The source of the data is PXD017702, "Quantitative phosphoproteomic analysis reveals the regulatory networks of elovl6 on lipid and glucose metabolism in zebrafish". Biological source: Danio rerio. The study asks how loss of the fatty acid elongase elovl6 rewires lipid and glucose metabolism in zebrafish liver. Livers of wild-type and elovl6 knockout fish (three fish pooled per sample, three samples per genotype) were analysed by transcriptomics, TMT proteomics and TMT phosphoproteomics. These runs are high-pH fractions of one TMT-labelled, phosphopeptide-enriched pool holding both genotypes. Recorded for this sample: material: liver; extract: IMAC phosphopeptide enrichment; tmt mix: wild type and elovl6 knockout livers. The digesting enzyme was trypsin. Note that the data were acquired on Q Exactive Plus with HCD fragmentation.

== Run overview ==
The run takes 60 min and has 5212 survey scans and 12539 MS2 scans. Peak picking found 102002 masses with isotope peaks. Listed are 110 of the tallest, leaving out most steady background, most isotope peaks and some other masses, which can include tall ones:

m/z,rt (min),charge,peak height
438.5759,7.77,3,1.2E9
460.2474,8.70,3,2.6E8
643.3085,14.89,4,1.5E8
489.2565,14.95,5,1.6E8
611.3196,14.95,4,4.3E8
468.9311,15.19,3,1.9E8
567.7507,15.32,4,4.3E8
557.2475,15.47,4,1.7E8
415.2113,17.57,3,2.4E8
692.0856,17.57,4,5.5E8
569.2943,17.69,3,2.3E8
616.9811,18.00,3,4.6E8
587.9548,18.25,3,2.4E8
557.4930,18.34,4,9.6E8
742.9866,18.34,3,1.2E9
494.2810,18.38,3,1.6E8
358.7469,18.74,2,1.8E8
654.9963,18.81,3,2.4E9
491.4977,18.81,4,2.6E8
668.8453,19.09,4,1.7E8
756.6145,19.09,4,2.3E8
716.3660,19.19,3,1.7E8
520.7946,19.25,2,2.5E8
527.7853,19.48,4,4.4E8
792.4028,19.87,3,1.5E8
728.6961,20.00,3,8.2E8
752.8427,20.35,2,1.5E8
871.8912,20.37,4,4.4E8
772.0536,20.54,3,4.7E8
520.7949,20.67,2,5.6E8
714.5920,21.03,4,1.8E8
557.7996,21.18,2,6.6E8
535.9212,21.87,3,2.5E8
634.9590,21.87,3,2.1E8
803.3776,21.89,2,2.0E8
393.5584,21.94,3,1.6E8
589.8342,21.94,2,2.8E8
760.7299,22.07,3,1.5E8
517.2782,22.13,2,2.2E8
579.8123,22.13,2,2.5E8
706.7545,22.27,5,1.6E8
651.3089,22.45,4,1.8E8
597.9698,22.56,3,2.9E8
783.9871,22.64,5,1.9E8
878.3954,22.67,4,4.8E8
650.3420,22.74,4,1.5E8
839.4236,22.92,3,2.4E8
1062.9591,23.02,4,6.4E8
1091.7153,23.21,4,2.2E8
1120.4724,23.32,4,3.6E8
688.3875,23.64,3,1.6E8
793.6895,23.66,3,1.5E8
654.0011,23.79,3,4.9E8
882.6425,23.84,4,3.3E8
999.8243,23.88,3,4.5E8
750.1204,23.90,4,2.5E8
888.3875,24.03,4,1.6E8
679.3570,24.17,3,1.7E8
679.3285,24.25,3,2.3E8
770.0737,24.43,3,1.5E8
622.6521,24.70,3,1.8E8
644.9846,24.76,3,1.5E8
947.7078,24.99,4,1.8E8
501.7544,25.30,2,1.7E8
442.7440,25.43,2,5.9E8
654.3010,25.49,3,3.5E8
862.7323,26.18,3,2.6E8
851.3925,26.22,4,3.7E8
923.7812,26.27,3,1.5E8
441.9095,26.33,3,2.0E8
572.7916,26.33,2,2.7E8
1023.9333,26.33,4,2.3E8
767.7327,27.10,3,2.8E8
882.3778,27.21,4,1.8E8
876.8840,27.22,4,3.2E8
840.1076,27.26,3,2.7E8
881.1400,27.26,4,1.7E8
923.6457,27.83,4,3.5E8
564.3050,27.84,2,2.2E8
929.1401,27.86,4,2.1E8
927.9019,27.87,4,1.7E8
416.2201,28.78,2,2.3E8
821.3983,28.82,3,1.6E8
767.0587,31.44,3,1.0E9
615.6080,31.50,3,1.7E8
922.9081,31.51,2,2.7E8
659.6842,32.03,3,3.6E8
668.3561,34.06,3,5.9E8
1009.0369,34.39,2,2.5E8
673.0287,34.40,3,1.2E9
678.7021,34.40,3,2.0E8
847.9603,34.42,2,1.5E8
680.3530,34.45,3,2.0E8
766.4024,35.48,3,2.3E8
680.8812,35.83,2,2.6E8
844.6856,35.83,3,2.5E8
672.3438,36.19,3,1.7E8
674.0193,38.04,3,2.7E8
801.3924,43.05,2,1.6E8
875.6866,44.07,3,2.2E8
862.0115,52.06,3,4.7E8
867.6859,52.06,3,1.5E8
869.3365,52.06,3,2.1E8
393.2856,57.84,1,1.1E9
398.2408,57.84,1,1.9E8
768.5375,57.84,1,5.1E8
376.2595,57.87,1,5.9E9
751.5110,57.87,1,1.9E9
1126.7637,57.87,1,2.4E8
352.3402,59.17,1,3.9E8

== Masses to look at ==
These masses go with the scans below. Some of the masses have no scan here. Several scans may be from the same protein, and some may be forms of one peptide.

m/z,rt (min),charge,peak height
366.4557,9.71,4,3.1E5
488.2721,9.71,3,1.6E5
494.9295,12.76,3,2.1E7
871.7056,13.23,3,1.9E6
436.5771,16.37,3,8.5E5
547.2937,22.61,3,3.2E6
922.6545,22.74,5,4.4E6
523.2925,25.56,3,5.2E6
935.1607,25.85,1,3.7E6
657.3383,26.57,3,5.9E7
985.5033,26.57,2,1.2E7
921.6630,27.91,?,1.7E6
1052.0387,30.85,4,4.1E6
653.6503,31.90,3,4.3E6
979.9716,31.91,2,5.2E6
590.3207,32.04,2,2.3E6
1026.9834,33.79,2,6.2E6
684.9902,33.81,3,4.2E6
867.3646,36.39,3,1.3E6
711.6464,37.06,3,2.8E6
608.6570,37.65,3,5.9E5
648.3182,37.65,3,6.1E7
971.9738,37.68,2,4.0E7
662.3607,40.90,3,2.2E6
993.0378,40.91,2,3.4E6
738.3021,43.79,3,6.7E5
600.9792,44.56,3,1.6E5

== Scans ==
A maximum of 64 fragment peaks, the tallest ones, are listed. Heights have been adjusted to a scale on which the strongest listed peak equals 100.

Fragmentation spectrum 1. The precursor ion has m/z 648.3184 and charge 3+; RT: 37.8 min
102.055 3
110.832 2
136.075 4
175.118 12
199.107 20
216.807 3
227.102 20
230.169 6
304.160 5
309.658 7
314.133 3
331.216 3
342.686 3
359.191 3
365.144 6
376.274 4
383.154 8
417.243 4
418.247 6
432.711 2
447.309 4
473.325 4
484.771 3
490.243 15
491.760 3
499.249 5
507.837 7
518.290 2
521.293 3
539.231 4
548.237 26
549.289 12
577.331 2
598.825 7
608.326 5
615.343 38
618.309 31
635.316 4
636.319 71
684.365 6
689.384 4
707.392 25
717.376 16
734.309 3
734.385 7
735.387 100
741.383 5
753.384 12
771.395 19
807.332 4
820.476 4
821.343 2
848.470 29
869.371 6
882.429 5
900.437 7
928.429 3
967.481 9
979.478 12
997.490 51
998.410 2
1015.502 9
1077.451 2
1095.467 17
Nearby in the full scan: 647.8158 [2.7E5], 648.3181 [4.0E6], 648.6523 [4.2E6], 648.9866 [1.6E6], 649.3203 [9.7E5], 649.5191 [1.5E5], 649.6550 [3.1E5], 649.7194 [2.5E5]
Leading candidate: (+229.16)-TSMSVIPESS(+79.97)PTLER
Probability correct: 98%
Protein: BAR/IMD domain-containing adapter protein 2-like 1 (baiap2l1a, E7F8C7)
Fragment assignments:
* 175.118 = y_1
* 304.160 = y_2
* 417.243 = y_3
* 518.290 = y_4
* 615.343 = y_5
* 869.371 = y_7
* 998.410 = y_8
* 1095.467 = y_9
* 548.237 = y_9^2
* 331.216 = b_1
* 418.247 = b_2
* 549.289 = b_3
* 636.319 = b_4
* 735.387 = b_5
* 848.470 = b_6
* 684.365 = y_6-H3PO4
* 342.686 = y_6-H3PO4^2
* 771.395 = y_7-H3PO4
* 900.437 = y_8-H3PO4
* 997.490 = y_9-H3PO4
* 1077.451 = y_9-H2O
* 499.249 = y_9-H3PO4^2
* 539.231 = y_9-H2O^2
* 618.309 = b_4-H2O
* 717.376 = b_5-H2O
* 521.293 = a_3
* 608.326 = a_4
* 707.392 = a_5
* 820.476 = a_6
* 199.107 = internal PT
* 227.102 = internal PE
* 314.133 = internal PES
* 102.055 = imm(E)
* 230.169 = tag ion

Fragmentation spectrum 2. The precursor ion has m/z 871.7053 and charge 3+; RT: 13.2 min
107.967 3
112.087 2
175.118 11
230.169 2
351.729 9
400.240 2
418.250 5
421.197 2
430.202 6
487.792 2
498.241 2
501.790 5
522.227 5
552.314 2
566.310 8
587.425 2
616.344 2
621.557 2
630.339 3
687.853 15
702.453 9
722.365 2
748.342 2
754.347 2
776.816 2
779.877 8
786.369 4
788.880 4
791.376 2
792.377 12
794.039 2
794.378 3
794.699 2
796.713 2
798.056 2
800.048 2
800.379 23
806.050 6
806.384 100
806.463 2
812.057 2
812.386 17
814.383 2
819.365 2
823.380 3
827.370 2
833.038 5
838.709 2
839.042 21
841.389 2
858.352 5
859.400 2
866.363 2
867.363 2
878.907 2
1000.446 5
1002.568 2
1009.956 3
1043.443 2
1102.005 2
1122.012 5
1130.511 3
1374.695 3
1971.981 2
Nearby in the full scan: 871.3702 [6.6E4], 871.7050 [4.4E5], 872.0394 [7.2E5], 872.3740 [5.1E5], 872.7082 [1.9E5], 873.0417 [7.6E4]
Leading candidate: (+229.16)-K(+229.16)DYHEQDS(+79.97)DS(+79.97)EQDSRR
Probability correct: 75%
Next best: (+229.16)-K(+229.16)DYHEQDS(+79.97)DSEQDS(+79.97)RR (confidence 20%)
Protein: Tyrosine-protein kinase BAZ1B (baz1b, A0A8M1P9M0)
Fragment assignments under the best match:
* 175.118 = y_1
* 418.250 = y_3
* 587.425 = b_1
* 702.453 = b_2
* 351.729 = b_2^2
* 1002.568 = b_4
* 501.790 = b_4^2
* 566.310 = b_5^2
* 630.339 = b_6^2
* 1374.695 = b_7
* 687.853 = b_7^2
* 400.240 = y_3-H2O
* 859.400 = y_7-H3PO4
* 430.202 = y_7-H3PO4^2
* 722.365 = b_8-H3PO4^2
* 779.877 = b_9-H3PO4^2
* 839.042 = precursor-H3PO4^3
* 112.087 = imm(R-NH3)
* 230.169 = tag ion

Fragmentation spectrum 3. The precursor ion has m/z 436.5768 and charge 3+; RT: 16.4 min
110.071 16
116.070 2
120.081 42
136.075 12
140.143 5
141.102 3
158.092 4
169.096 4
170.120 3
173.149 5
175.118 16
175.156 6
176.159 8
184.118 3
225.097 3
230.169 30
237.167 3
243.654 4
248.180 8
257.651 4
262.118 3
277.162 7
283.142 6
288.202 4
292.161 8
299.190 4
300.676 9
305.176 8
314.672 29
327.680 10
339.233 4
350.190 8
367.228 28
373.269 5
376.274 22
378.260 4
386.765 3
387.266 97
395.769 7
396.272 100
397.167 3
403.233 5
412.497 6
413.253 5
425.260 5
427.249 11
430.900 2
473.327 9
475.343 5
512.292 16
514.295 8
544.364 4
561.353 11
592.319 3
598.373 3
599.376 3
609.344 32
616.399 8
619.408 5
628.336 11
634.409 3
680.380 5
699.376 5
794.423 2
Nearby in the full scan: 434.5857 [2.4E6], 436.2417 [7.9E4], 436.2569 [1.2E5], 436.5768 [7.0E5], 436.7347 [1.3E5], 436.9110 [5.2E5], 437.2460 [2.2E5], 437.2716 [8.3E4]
Leading candidate: (+229.16)-HFNAPSHIR
Probability correct: 99%
Protein: Ribosomal protein L26 (rpl26, Q7SXA1)
Fragment assignments:
* 175.118 = y_1
* 288.202 = y_2
* 425.260 = y_3
* 512.292 = y_4
* 609.344 = y_5
* 305.176 = y_5^2
* 680.380 = y_6
* 794.423 = y_7
* 367.228 = b_1
* 184.118 = b_1^2
* 514.295 = b_2
* 257.651 = b_2^2
* 628.336 = b_3
* 314.672 = b_3^2
* 699.376 = b_4
* 350.190 = b_4^2
* 158.092 = y_1-NH3
* 592.319 = y_5-NH3
* 339.233 = a_1
* 430.900 = precursor-NH3^3
* 110.071 = imm(H)
* 120.081 = imm(F)
* 230.169 = tag ion

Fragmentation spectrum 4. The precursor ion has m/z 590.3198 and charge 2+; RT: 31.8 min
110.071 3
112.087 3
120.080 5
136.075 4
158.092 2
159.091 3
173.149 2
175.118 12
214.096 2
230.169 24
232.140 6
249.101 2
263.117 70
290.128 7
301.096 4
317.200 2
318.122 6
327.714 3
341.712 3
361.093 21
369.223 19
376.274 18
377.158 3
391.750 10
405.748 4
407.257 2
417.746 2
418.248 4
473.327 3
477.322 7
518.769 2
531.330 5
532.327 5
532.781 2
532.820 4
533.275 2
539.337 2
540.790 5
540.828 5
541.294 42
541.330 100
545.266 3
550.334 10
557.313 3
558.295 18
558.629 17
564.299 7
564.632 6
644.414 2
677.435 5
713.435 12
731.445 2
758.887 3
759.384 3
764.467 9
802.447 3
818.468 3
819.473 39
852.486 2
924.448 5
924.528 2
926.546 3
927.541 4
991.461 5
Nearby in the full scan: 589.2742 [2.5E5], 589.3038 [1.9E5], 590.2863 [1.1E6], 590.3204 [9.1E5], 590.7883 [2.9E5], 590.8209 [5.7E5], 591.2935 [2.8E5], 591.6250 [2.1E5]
Leading candidate: (+229.16)-STLLS(+79.97)PPR
Probability correct: 99%
Protein: GREB1-like protein (greb1l, B8JKP6)
Fragment assignments:
* 175.118 = y_1
* 369.223 = y_3
* 317.200 = b_1
* 418.248 = b_2
* 531.330 = b_3
* 644.414 = b_4
* 158.092 = y_1-NH3
* 713.435 = b_5-H3PO4
* 541.330 = precursor-H3PO4^2
* 112.087 = imm(R-NH3)
* 230.169 = tag ion

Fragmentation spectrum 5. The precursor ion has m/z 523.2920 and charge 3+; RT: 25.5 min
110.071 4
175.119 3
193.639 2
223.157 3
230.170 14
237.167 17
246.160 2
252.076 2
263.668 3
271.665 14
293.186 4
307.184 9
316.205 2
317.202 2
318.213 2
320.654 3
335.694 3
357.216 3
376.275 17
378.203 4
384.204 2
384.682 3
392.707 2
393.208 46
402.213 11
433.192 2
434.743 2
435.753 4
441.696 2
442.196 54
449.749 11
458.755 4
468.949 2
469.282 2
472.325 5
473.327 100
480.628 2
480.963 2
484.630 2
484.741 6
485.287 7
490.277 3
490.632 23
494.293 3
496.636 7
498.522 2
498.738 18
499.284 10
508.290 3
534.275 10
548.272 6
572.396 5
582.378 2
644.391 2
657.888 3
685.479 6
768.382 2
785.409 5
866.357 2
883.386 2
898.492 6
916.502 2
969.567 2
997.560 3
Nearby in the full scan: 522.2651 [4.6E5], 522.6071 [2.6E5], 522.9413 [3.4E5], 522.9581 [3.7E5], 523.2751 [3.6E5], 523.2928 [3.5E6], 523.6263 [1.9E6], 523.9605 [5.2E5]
Leading candidate: (+229.16)-RSS(+79.97)AGDLVPK(+229.16)
Probability correct: 70%
Next best: (+229.16)-RS(+79.97)SAGDLVPK(+229.16) (confidence 30%)
Protein: NHS-like protein 3 isoform X1 (nhsl3, A0AC58HX13)
Fragment assignments under the best match:
* 376.275 = y_1
* 473.327 = y_2
* 237.167 = y_2^2
* 572.396 = y_3
* 685.479 = y_4
* 193.639 = b_1^2
* 320.654 = b_3^2
* 384.682 = b_5^2
* 883.386 = b_6
* 442.196 = b_6^2
* 498.738 = b_7^2
* 548.272 = b_8^2
* 271.665 = b_3-H3PO4^2
* 307.184 = b_4-H3PO4^2
* 335.694 = b_5-H3PO4^2
* 785.409 = b_6-H3PO4
* 866.357 = b_6-NH3
* 393.208 = b_6-H3PO4^2
* 433.192 = b_6-H2O^2
* 898.492 = b_7-H3PO4
* 449.749 = b_7-H3PO4^2
* 997.560 = b_8-H3PO4
* 499.284 = b_8-H3PO4^2
* 490.632 = precursor-H3PO4^3
* 230.170 = tag ion

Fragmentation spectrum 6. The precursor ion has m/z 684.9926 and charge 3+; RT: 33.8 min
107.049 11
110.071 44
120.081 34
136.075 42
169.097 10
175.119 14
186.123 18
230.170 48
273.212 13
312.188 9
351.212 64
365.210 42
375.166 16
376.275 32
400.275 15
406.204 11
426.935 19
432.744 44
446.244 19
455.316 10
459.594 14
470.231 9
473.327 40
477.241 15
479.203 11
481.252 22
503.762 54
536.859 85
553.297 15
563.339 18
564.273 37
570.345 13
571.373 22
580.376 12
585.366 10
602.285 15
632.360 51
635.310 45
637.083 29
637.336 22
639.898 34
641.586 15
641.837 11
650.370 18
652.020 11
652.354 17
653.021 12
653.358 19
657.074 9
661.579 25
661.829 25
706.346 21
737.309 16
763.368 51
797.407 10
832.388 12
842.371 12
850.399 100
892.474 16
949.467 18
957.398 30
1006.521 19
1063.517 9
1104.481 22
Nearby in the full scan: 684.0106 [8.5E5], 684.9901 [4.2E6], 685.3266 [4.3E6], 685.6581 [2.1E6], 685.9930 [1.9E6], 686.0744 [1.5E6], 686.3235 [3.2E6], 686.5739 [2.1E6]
Leading candidate: (+229.16)-GLYS(+79.97)PYNVSGAASASGSR
Probability correct: 99%
Protein: Plectin isoform X20 (plecb, A0AC58HIG0)
Fragment assignments:
* 175.119 = y_1
* 406.204 = y_4
* 477.241 = y_5
* 564.273 = y_6
* 635.310 = y_7
* 706.346 = y_8
* 763.368 = y_9
* 850.399 = y_10
* 949.467 = y_11
* 1063.517 = y_12
* 400.275 = b_2
* 563.339 = b_3
* 832.388 = y_10-H2O
* 737.309 = y_15-NH3^2
* 632.360 = b_4-H3PO4
* 892.474 = b_6-H3PO4
* 1006.521 = b_7-H3PO4
* 375.166 = internal PYN
* 136.075 = imm(Y)
* 230.170 = tag ion

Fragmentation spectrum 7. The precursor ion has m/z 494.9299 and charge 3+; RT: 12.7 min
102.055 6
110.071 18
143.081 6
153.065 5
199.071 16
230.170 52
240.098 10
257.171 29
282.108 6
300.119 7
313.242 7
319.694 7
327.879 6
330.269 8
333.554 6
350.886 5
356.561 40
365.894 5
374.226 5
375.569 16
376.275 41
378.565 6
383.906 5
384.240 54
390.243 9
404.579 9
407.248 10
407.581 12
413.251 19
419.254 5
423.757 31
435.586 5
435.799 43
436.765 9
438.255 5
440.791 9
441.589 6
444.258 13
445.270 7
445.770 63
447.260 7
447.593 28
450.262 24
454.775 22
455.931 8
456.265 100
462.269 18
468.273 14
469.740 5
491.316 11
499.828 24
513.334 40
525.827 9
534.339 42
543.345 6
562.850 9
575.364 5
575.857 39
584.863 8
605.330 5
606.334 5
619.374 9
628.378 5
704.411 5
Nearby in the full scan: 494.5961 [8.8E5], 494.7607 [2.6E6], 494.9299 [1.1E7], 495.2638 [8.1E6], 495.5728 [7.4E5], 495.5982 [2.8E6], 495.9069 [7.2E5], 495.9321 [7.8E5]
Leading candidate: (+42.01)-SSTS(+79.97)QK(+229.16)HK(+229.16)
Probability correct: 50%
Next best: (+42.01)-SST(+79.97)SQK(+229.16)HK(+229.16) (confidence 25%); (+42.01)-SS(+79.97)TSQK(+229.16)HK(+229.16) (confidence 20%)
Protein: Barrier-to-autointegration factor (banf1, Q6P026)
Fragment assignments under the best match:
* 376.275 = y_1
* 513.334 = y_2
* 257.171 = y_2^2
* 435.799 = y_3^2
* 499.828 = y_4^2
* 491.316 = y_4-NH3^2
* 534.339 = y_5-H3PO4^2
* 584.863 = y_6-H3PO4^2
* 628.378 = y_7-H3PO4^2
* 199.071 = b_2-H2O
* 300.119 = b_3-H2O
* 102.055 = a_1
* 462.269 = precursor-H3PO4^3
* 110.071 = imm(H)
* 230.170 = tag ion

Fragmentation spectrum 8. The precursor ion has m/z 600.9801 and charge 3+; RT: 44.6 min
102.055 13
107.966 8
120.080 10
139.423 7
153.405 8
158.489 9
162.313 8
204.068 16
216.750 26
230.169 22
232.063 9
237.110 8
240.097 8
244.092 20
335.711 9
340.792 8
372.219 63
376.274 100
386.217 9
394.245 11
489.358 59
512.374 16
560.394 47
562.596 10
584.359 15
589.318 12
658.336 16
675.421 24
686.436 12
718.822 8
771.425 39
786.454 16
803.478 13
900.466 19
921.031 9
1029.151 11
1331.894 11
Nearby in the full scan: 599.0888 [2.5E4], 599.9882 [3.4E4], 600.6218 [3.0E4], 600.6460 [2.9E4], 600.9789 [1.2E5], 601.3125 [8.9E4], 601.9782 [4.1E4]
Leading candidate: no confident match

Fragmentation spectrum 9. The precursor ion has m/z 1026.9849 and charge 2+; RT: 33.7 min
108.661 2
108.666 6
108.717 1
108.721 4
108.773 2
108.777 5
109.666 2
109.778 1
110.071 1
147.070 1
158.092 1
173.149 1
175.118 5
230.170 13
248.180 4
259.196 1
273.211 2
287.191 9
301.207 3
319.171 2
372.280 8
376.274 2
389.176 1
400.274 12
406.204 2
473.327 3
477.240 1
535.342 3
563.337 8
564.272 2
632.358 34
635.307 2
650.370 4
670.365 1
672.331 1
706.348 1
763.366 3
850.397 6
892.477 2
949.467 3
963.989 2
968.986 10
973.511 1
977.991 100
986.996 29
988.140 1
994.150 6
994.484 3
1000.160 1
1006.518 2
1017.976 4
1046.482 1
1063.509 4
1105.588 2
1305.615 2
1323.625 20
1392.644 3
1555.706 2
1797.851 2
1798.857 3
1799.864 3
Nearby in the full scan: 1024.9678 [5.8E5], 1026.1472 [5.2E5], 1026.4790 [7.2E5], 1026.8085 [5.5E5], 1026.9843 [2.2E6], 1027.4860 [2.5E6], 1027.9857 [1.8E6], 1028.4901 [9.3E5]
The same neutral mass as scan 6, at another charge and at about the same time. Recurring here: that scan's y_5, y_6, y_7, y_8, y_9, y_10, y_11 and y_12.
Leading candidate: (+229.16)-GLYS(+79.97)PYNVSGAASASGSR
Probability correct: 99%
Protein: Plectin isoform X20 (plecb, A0AC58HIG0)
Fragment assignments:
* 175.118 = y_1
* 319.171 = y_3
* 406.204 = y_4
* 477.240 = y_5
* 564.272 = y_6
* 635.307 = y_7
* 706.348 = y_8
* 763.366 = y_9
* 850.397 = y_10
* 949.467 = y_11
* 1063.509 = y_12
* 1323.625 = y_14
* 287.191 = b_1
* 400.274 = b_2
* 563.337 = b_3
* 158.092 = y_1-NH3
* 389.176 = y_4-NH3
* 1046.482 = y_12-NH3
* 1305.615 = y_14-H2O
* 1392.644 = y_15-H3PO4
* 1555.706 = y_16-H3PO4
* 632.358 = b_4-H3PO4
* 892.477 = b_6-H3PO4
* 1006.518 = b_7-H3PO4
* 1105.588 = b_8-H3PO4
* 259.196 = a_1
* 372.280 = a_2
* 535.342 = a_3
* 977.991 = precursor-H3PO4^2
* 1017.976 = precursor-H2O^2
* 230.170 = tag ion

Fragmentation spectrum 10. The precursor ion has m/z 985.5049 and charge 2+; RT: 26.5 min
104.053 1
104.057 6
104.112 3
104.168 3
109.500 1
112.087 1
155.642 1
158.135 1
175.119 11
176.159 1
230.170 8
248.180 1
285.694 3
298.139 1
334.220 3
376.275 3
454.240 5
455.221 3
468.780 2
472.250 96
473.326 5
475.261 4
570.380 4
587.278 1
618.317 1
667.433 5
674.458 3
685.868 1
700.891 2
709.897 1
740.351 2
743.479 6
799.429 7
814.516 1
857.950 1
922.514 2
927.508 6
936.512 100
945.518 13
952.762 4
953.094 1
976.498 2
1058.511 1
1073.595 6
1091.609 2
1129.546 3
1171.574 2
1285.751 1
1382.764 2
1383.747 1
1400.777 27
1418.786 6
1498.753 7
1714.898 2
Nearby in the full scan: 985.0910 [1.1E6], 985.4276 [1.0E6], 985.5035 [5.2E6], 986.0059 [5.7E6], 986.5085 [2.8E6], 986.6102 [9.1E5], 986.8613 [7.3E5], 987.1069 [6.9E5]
Leading candidate: (+229.16)-SK(+229.16)S(+79.97)ASGDVLDPAER
Probability correct: 95%
Protein: Plectin isoform X20 (plecb, A0AC58HIG0)
Fragment assignments:
* 175.119 = y_1
* 472.250 = y_4
* 587.278 = y_5
* 799.429 = y_7
* 1058.511 = y_10
* 1129.546 = y_11
* 674.458 = b_2
* 1171.574 = b_7
* 1498.753 = b_10
* 454.240 = y_4-H2O
* 455.221 = y_4-NH3
* 743.479 = b_3-H3PO4
* 814.516 = b_4-H3PO4
* 1073.595 = b_7-H3PO4
* 1285.751 = b_9-H3PO4
* 1400.777 = b_10-H3PO4
* 700.891 = b_10-H3PO4^2
* 936.512 = precursor-H3PO4^2
* 976.498 = precursor-H2O^2
* 298.139 = internal PAE
* 112.087 = imm(R-NH3)
* 230.170 = tag ion

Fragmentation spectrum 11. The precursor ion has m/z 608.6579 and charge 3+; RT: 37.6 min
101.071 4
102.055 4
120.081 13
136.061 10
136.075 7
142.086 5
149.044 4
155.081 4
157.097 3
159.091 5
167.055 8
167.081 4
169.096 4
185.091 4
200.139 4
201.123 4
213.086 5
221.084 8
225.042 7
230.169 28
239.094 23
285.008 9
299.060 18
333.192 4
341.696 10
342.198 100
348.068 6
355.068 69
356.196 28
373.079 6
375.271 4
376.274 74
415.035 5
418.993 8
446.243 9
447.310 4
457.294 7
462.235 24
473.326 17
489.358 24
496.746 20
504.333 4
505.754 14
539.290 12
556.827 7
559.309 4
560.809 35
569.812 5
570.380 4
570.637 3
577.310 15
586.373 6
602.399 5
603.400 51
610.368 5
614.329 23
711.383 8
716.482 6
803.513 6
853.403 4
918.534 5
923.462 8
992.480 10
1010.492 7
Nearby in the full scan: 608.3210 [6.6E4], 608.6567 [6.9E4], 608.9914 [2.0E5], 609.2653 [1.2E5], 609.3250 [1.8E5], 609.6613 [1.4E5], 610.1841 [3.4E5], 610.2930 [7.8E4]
Leading candidate: (+229.16)-SEVS(+79.97)PPDSINIK(+229.16)
Probability correct: 99%
Protein: Serine/threonine-protein kinase LMTK2 (lmtk2, E7EZL0)
Fragment assignments:
* 376.274 = y_1
* 489.358 = y_2
* 603.400 = y_3
* 716.482 = y_4
* 803.513 = y_5
* 918.534 = y_6
* 556.827 = y_8^2
* 446.243 = b_2
* 586.373 = y_3-NH3
* 614.329 = b_4-H3PO4
* 711.383 = b_5-H3PO4
* 923.462 = b_7-H3PO4
* 1010.492 = b_8-H3PO4
* 102.055 = imm(E)
* 230.169 = tag ion

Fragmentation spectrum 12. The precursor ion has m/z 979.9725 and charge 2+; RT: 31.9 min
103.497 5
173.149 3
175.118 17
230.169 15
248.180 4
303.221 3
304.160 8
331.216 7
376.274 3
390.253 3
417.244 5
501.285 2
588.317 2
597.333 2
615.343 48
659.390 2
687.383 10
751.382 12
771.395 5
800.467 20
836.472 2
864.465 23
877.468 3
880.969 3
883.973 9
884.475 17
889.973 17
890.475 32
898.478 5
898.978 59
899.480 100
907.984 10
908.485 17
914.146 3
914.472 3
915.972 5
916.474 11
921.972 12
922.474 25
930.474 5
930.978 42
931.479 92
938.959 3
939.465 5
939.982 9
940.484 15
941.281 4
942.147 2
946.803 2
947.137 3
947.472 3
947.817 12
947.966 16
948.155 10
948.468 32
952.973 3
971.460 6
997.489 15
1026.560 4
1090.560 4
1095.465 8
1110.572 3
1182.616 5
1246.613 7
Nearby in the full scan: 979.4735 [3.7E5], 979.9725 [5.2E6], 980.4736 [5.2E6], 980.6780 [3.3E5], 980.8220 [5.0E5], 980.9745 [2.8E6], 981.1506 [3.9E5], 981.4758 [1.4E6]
Relative to scan 1, the neutral mass is about 16.00 Da heavier. The peaks in common include scan 1's b_1, y_1, y_2, y_3, y_5 and y_9. Shifted by that mass: scan 1's b_5 to 751.382, b_6 to 864.465.
Leading candidate: (+229.16)-TSM(+15.99)SVIPESS(+79.97)PTLER
Probability correct: 90%
Next best: (+229.16)-TSM(+15.99)SVIPES(+79.97)SPTLER (confidence 5%)
Protein: BAR/IMD domain-containing adapter protein 2-like 1 (baiap2l1a, E7F8C7)
Fragment assignments under the best match:
* 175.118 = y_1
* 304.160 = y_2
* 417.244 = y_3
* 615.343 = y_5
* 1095.465 = y_9
* 331.216 = b_1
* 751.382 = b_5
* 864.465 = b_6
* 1090.560 = b_8
* 597.333 = y_5-H2O
* 771.395 = y_7-H3PO4
* 997.489 = y_9-H3PO4
* 1110.572 = y_10-H3PO4
* 501.285 = b_3-CH4SO
* 588.317 = b_4-CH4SO
* 687.383 = b_5-CH4SO
* 800.467 = b_6-CH4SO
* 1026.560 = b_8-CH4SO
* 1246.613 = b_10-H3PO4
* 303.221 = a_1
* 390.253 = a_2
* 836.472 = a_6
* 930.978 = precursor-H3PO4^2
* 947.966 = precursor-CH4SO^2
* 971.460 = precursor-NH3^2
* 230.169 = tag ion
* 931.479 = precursor-H3PO4^2 13C
* 948.468 = precursor-CH4SO^2 13C

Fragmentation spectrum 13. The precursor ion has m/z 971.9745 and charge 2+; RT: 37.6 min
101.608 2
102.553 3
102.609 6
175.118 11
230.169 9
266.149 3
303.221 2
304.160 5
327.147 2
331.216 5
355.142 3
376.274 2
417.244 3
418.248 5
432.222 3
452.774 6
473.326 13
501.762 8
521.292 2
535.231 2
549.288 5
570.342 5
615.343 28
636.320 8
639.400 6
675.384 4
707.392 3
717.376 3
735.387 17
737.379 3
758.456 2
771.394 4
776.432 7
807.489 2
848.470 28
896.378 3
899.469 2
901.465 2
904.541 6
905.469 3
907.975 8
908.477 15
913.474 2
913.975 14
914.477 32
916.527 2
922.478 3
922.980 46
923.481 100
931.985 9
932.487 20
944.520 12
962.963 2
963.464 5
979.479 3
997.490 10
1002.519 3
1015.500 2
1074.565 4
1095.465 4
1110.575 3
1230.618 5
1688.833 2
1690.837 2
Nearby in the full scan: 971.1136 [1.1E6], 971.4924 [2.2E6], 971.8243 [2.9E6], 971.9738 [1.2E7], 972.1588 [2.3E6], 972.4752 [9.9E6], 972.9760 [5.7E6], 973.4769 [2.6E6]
Same neutral mass as scan 1, at another charge and at about the same time. The peaks in common include that scan's b_4, b_5, b_6, y_1, y_2, y_3, y_5 and y_9.
Leading candidate: (+229.16)-TSMSVIPESS(+79.97)PTLER
Probability correct: 90%
Next best: (+229.16)-TSMSVIPES(+79.97)SPTLER (confidence 10%)
Protein: BAR/IMD domain-containing adapter protein 2-like 1 (baiap2l1a, E7F8C7)
Fragment assignments under the best match:
* 175.118 = y_1
* 304.160 = y_2
* 417.244 = y_3
* 615.343 = y_5
* 1095.465 = y_9
* 331.216 = b_1
* 418.248 = b_2
* 549.288 = b_3
* 636.320 = b_4
* 735.387 = b_5
* 848.470 = b_6
* 1074.565 = b_8
* 771.394 = y_7-H3PO4
* 997.490 = y_9-H3PO4
* 1110.575 = y_10-H3PO4
* 717.376 = b_5-H2O
* 1230.618 = b_10-H3PO4
* 303.221 = a_1
* 521.292 = a_3
* 707.392 = a_5
* 922.980 = precursor-H3PO4^2
* 962.963 = precursor-H2O^2
* 963.464 = precursor-NH3^2
* 230.169 = tag ion
* 923.481 = precursor-H3PO4^2 13C

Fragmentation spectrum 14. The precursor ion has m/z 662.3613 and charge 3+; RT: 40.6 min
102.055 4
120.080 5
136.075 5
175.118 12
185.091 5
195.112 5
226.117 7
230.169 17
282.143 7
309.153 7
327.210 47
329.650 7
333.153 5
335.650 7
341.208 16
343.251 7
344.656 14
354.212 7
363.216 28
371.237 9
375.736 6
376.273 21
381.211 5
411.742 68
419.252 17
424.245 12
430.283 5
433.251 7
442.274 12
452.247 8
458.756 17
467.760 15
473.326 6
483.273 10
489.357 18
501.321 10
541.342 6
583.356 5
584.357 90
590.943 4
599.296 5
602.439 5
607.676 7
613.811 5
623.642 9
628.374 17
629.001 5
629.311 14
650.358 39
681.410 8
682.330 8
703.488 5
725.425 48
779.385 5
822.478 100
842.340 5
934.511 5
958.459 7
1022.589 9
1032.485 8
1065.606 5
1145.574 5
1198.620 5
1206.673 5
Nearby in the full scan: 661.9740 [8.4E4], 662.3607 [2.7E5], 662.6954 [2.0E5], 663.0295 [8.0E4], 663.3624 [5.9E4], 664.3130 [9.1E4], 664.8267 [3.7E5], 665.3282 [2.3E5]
Leading candidate: (+229.16)-ISAT(+79.97)PPSSLPPSVAPVR
Probability correct: 99%
Protein: TOM1-like protein 2 (tom1l2b, R4GEE3)
Fragment assignments:
* 175.118 = y_1
* 371.237 = y_3
* 442.274 = y_4
* 541.342 = y_5
* 628.374 = y_6
* 725.425 = y_7
* 363.216 = y_7^2
* 822.478 = y_8
* 411.742 = y_8^2
* 1022.589 = y_10
* 1206.673 = y_12
* 343.251 = b_1
* 430.283 = b_2
* 501.321 = b_3
* 682.330 = b_4
* 779.385 = b_5
* 354.212 = y_3-NH3
* 584.357 = b_4-H3PO4
* 681.410 = b_5-H3PO4
* 1032.485 = b_8-H2O
* 1065.606 = b_9-H3PO4
* 1145.574 = b_9-H2O
* 473.326 = a_3
* 185.091 = internal PS
* 195.112 = internal PP
* 282.143 = internal PPS
* 381.211 = internal PPSV
* 452.247 = internal PPSVA
* 230.169 = tag ion

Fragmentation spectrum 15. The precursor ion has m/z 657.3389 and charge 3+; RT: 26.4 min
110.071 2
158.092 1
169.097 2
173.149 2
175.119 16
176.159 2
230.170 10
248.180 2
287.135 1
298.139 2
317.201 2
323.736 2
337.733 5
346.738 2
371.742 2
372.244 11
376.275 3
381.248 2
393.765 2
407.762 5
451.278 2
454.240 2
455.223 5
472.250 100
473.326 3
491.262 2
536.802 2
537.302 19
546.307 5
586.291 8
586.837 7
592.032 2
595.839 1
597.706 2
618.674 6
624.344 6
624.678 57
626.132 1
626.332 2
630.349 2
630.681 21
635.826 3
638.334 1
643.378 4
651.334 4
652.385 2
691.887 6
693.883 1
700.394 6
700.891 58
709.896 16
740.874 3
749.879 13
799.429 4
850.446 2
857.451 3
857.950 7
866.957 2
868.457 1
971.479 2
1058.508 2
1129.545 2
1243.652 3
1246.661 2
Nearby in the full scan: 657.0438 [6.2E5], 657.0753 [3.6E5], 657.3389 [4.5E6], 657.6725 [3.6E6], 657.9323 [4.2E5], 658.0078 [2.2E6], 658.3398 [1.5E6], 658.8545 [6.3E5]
The same neutral mass as scan 10, at another charge and at about the same time. Recurring here: scan 10's y_1, y_4, y_7, y_10 and y_11.
Leading candidate: (+229.16)-SK(+229.16)S(+79.97)ASGDVLDPAER
Probability correct: 98%
Protein: Plectin isoform X20 (plecb, A0AC58HIG0)
Fragment assignments:
* 175.119 = y_1
* 472.250 = y_4
* 799.429 = y_7
* 971.479 = y_9
* 1058.508 = y_10
* 1129.545 = y_11
* 317.201 = b_1
* 337.733 = b_2^2
* 586.291 = b_7^2
* 635.826 = b_8^2
* 749.879 = b_10^2
* 158.092 = y_1-NH3
* 287.135 = y_2-NH3
* 454.240 = y_4-H2O
* 455.223 = y_4-NH3
* 372.244 = b_3-H3PO4^2
* 407.762 = b_4-H3PO4^2
* 451.278 = b_5-H3PO4^2
* 491.262 = b_5-H2O^2
* 537.302 = b_7-H3PO4^2
* 586.837 = b_8-H3PO4^2
* 643.378 = b_9-H3PO4^2
* 700.891 = b_10-H3PO4^2
* 740.874 = b_10-H2O^2
* 624.678 = precursor-H3PO4^3
* 651.334 = precursor-H2O^3
* 169.097 = internal PA
* 298.139 = internal PAE
* 230.170 = tag ion

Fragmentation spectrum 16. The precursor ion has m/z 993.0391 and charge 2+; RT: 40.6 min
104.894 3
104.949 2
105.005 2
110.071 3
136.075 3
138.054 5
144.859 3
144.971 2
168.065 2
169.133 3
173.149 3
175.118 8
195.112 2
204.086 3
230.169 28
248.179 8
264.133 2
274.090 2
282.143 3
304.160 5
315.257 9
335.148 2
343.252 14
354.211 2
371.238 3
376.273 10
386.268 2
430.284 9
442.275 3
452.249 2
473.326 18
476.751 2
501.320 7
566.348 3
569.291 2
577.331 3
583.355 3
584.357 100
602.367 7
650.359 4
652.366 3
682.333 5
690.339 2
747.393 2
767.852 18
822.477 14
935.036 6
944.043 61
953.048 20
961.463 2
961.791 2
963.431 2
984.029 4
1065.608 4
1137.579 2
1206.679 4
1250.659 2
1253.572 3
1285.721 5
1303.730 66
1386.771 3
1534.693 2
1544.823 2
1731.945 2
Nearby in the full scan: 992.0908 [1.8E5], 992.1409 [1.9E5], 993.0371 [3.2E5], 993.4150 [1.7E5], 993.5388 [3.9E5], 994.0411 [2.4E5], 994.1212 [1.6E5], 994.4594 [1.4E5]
The same neutral mass as scan 14, at another charge and at about the same time. Shared peaks include scan 14's b_2, b_3, b_4, y_1, y_3, y_4, y_8 and y_12.
Leading candidate: (+229.16)-ISAT(+79.97)PPSSLPPSVAPVR
Probability correct: 99%
Protein: TOM1-like protein 2 (tom1l2b, R4GEE3)
Fragment assignments:
* 175.118 = y_1
* 371.238 = y_3
* 442.275 = y_4
* 822.477 = y_8
* 1206.679 = y_12
* 1303.730 = y_13
* 652.366 = y_13^2
* 343.252 = b_1
* 430.284 = b_2
* 501.320 = b_3
* 682.333 = b_4
* 354.211 = y_3-NH3
* 1285.721 = y_13-H2O
* 1386.771 = y_14-H3PO4
* 1544.823 = y_16-H3PO4
* 584.357 = b_4-H3PO4
* 1065.608 = b_9-H3PO4
* 315.257 = a_1
* 473.326 = a_3
* 944.043 = precursor-H3PO4^2
* 984.029 = precursor-H2O^2
* 195.112 = internal PP
* 264.133 = internal PPS-H2O
* 282.143 = internal PPS
* 452.249 = internal PPSVA
* 230.169 = tag ion

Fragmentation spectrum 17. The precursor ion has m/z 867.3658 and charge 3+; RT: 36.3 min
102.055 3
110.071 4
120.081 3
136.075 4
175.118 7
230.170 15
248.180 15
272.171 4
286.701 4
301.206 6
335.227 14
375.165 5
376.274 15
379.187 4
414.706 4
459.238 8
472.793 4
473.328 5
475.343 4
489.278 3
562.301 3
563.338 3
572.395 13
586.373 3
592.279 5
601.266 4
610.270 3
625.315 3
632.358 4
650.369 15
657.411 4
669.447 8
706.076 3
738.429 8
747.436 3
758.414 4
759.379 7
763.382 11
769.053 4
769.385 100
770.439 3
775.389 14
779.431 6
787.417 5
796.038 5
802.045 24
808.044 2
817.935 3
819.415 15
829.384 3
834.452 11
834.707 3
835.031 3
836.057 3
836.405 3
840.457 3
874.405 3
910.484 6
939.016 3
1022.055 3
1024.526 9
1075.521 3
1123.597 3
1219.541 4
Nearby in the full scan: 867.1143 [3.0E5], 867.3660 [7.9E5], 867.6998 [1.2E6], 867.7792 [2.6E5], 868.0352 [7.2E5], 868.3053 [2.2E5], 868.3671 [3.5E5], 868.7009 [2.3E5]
Leading candidate: no reliable match

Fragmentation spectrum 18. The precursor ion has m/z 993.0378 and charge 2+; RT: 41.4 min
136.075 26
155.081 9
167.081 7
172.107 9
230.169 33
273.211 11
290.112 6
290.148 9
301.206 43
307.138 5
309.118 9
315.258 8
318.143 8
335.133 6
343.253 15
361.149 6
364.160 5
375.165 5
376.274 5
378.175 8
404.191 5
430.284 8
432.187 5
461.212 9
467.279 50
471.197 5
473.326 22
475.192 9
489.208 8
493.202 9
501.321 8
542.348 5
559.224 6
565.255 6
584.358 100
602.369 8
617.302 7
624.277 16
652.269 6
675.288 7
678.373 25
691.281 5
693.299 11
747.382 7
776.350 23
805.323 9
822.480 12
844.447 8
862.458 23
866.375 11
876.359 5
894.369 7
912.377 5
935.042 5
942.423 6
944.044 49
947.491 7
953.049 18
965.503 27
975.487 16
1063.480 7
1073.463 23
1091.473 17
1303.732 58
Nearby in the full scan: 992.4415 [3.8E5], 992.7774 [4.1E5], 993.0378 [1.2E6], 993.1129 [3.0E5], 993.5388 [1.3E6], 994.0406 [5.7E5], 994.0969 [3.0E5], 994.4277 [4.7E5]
The same neutral mass as scan 14, in a different charge state. Recurring here: that scan's b_1, b_2, b_3 and y_8.
Leading candidate: (+229.16)-ISAT(+79.97)PPSSLPPSVAPVR
Probability correct: 85%
Protein: TOM1-like protein 2 (tom1l2b, R4GEE3)
Fragment assignments:
* 822.480 = y_8
* 1303.732 = y_13
* 343.253 = b_1
* 430.284 = b_2
* 501.321 = b_3
* 584.358 = b_4-H3PO4
* 315.258 = a_1
* 473.326 = a_3
* 944.044 = precursor-H3PO4^2
* 230.169 = tag ion

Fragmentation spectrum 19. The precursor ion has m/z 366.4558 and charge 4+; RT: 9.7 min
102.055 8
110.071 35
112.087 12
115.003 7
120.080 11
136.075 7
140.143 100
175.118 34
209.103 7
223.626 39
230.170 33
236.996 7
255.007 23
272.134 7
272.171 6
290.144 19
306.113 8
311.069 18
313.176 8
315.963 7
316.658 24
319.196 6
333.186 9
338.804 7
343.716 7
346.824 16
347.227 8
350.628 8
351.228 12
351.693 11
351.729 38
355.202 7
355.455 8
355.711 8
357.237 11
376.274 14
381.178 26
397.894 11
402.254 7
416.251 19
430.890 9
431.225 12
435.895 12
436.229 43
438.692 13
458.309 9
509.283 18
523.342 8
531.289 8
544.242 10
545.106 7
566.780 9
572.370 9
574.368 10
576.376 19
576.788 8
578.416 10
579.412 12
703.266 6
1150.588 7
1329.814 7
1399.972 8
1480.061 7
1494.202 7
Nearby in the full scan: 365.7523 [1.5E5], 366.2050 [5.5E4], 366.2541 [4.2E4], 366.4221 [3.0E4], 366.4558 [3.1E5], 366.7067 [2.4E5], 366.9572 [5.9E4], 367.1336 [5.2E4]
Leading candidate: (+229.16)-K(+229.16)DEADRDR
Probability correct: 99%
Protein: Cadherin-5 (cdh5, Q68SP4)
Fragment assignments:
* 175.118 = y_1
* 290.144 = y_2
* 223.626 = y_3^2
* 316.658 = y_5^2
* 381.178 = y_6^2
* 438.692 = y_7^2
* 351.729 = b_2^2
* 416.251 = b_3^2
* 509.283 = b_5^2
* 272.134 = y_2-H2O
* 544.242 = y_4-NH3
* 102.055 = imm(E)
* 112.087 = imm(R-NH3)
* 230.170 = tag ion

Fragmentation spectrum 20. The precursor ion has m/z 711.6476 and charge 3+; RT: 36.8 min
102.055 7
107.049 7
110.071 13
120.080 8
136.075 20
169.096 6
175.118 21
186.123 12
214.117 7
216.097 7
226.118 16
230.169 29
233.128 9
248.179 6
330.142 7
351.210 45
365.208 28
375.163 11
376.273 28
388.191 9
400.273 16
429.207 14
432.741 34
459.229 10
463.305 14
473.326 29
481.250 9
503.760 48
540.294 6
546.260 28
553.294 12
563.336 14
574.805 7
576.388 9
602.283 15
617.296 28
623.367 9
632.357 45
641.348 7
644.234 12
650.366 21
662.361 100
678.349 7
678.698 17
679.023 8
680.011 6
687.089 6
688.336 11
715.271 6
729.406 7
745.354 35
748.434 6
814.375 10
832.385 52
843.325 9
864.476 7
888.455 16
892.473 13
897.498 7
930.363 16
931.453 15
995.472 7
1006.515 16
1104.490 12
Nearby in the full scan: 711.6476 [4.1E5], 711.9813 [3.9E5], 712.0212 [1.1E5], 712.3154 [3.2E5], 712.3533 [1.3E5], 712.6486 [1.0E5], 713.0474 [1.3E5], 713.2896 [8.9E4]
Against scan 6, this peptide measures about 79.97 Da heavier. The peaks in common include scan 6's b_2, b_3 and y_1. Shifted by that mass: that scan's y_6 to 644.234, y_7 to 715.271, y_9 to 843.325, y_10 to 930.363.
Leading candidate: (+229.16)-GLYS(+79.97)PYNVSGAASAS(+79.97)GSR
Probability correct: 55%
Next best: (+229.16)-GLYS(+79.97)PYNVSGAASASGS(+79.97)R (confidence 45%)
Protein: Plectin isoform X20 (plecb, A0AC58HIG0)
Fragment assignments under the best match:
* 175.118 = y_1
* 644.234 = y_6
* 715.271 = y_7
* 843.325 = y_9
* 930.363 = y_10
* 400.273 = b_2
* 563.336 = b_3
* 1104.490 = b_7
* 388.191 = y_4-H3PO4
* 459.229 = y_5-H3PO4
* 546.260 = y_6-H3PO4
* 617.296 = y_7-H3PO4
* 688.336 = y_8-H3PO4
* 745.354 = y_9-H3PO4
* 832.385 = y_10-H3PO4
* 931.453 = y_11-H3PO4
* 632.357 = b_4-H3PO4
* 729.406 = b_5-H3PO4
* 892.473 = b_6-H3PO4
* 1006.515 = b_7-H3PO4
* 216.097 = internal SGA
* 375.163 = internal PYN
* 136.075 = imm(Y)
* 230.169 = tag ion

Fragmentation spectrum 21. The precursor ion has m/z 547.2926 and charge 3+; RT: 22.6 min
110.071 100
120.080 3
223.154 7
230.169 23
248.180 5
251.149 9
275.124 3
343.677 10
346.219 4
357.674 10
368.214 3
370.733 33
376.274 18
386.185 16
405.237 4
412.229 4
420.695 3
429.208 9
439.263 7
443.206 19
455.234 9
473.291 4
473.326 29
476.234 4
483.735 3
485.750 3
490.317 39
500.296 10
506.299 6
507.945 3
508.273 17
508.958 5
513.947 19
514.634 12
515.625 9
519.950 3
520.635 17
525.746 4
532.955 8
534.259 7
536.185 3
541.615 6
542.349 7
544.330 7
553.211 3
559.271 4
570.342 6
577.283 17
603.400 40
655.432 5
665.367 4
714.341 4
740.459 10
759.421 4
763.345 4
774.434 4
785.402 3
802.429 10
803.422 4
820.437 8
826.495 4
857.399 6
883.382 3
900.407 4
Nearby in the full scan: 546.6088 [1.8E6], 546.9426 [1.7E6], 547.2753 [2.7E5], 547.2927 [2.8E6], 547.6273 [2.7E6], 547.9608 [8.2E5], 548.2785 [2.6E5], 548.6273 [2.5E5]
Leading candidate: no confident match

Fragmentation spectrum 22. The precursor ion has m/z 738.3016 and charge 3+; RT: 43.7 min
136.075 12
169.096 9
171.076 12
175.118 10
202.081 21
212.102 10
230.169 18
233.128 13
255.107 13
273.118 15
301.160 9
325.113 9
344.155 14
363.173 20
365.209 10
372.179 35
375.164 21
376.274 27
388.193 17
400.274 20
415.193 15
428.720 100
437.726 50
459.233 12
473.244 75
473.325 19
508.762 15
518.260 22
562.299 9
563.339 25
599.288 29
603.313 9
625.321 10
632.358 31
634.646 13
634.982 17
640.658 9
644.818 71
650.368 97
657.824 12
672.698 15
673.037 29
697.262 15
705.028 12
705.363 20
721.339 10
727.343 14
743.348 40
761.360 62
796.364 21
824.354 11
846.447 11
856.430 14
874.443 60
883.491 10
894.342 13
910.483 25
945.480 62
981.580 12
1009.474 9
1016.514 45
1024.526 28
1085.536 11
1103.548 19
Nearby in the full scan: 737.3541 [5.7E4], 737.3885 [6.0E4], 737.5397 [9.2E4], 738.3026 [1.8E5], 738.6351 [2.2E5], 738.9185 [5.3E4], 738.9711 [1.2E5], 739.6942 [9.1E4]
Relative to scan 6, the neutral mass is about 159.93 Da heavier. The peaks in common include scan 6's b_2, b_3 and y_1.
Leading candidate: (+229.16)-GLYSPYNVS(+79.97)GAAS(+79.97)ASGS(+79.97)R
Probability correct: 70%
Next best: (+229.16)-GLYSPYNVS(+79.97)GAAS(+79.97)AS(+79.97)GSR (confidence 15%)
Protein: Plectin isoform X20 (plecb, A0AC58HIG0)
Fragment assignments under the best match:
* 175.118 = y_1
* 400.274 = b_2
* 563.339 = b_3
* 650.368 = b_4
* 910.483 = b_6
* 1024.526 = b_7
* 301.160 = y_3-H3PO4
* 388.193 = y_4-H3PO4
* 459.233 = y_5-H3PO4
* 697.262 = y_7-H3PO4
* 632.358 = b_4-H2O
* 136.075 = imm(Y)
* 230.169 = tag ion

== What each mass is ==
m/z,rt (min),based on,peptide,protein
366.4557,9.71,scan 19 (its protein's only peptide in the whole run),(+229.16)-K(+229.16)DEADRDR,cdh5 (rests on one peptide)
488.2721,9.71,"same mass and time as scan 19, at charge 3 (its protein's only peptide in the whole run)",(+229.16)-K(+229.16)DEADRDR,cdh5 (rests on one peptide)
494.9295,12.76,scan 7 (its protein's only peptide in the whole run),(+42.01)-SSTS(+79.97)QK(+229.16)HK(+229.16) (site uncertain),banf1 (rests on one peptide)
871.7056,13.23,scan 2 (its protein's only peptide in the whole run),(+229.16)-K(+229.16)DYHEQDS(+79.97)DS(+79.97)EQDSRR (site uncertain),baz1b (rests on one peptide)
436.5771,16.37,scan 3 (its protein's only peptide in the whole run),(+229.16)-HFNAPSHIR,rpl26 (rests on one peptide)
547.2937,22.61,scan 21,not assigned,-
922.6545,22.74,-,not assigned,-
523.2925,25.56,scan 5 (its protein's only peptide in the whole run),(+229.16)-RSS(+79.97)AGDLVPK(+229.16) (site uncertain),nhsl3 (rests on one peptide)
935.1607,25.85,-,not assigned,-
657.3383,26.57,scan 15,(+229.16)-SK(+229.16)S(+79.97)ASGDVLDPAER,plecb
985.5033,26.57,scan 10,(+229.16)-SK(+229.16)S(+79.97)ASGDVLDPAER,plecb
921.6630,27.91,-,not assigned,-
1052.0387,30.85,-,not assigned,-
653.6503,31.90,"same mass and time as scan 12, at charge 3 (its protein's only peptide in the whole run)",(+229.16)-TSM(+15.99)SVIPESS(+79.97)PTLER (site uncertain),baiap2l1a (rests on one peptide)
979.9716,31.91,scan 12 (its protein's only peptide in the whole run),(+229.16)-TSM(+15.99)SVIPESS(+79.97)PTLER (site uncertain),baiap2l1a (rests on one peptide)
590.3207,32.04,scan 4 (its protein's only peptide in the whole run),(+229.16)-STLLS(+79.97)PPR,greb1l (rests on one peptide)
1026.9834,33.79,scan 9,(+229.16)-GLYS(+79.97)PYNVSGAASASGSR,plecb
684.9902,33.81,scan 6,(+229.16)-GLYS(+79.97)PYNVSGAASASGSR,plecb
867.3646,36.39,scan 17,not assigned,-
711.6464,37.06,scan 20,(+229.16)-GLYS(+79.97)PYNVSGAASAS(+79.97)GSR (site uncertain),plecb
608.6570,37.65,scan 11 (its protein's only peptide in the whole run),(+229.16)-SEVS(+79.97)PPDSINIK(+229.16),lmtk2 (rests on one peptide)
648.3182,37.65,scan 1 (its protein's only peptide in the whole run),(+229.16)-TSMSVIPESS(+79.97)PTLER,baiap2l1a (rests on one peptide)
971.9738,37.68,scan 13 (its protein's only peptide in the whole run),(+229.16)-TSMSVIPESS(+79.97)PTLER (site uncertain),baiap2l1a (rests on one peptide)
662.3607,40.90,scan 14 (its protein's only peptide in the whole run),(+229.16)-ISAT(+79.97)PPSSLPPSVAPVR,tom1l2b (rests on one peptide)
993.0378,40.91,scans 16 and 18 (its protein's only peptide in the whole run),(+229.16)-ISAT(+79.97)PPSSLPPSVAPVR,tom1l2b (rests on one peptide)
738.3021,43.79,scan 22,(+229.16)-GLYSPYNVS(+79.97)GAAS(+79.97)ASGS(+79.97)R (site uncertain),plecb
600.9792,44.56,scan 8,not assigned,-

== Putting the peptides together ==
- Scans 6, 9, 10, 15, 20 and 22: 2 peptides of Plectin isoform X20 (plecb, A0AC58HIG0). These scans cover residues 45-58 and 4484-4501 of its 4542 residues.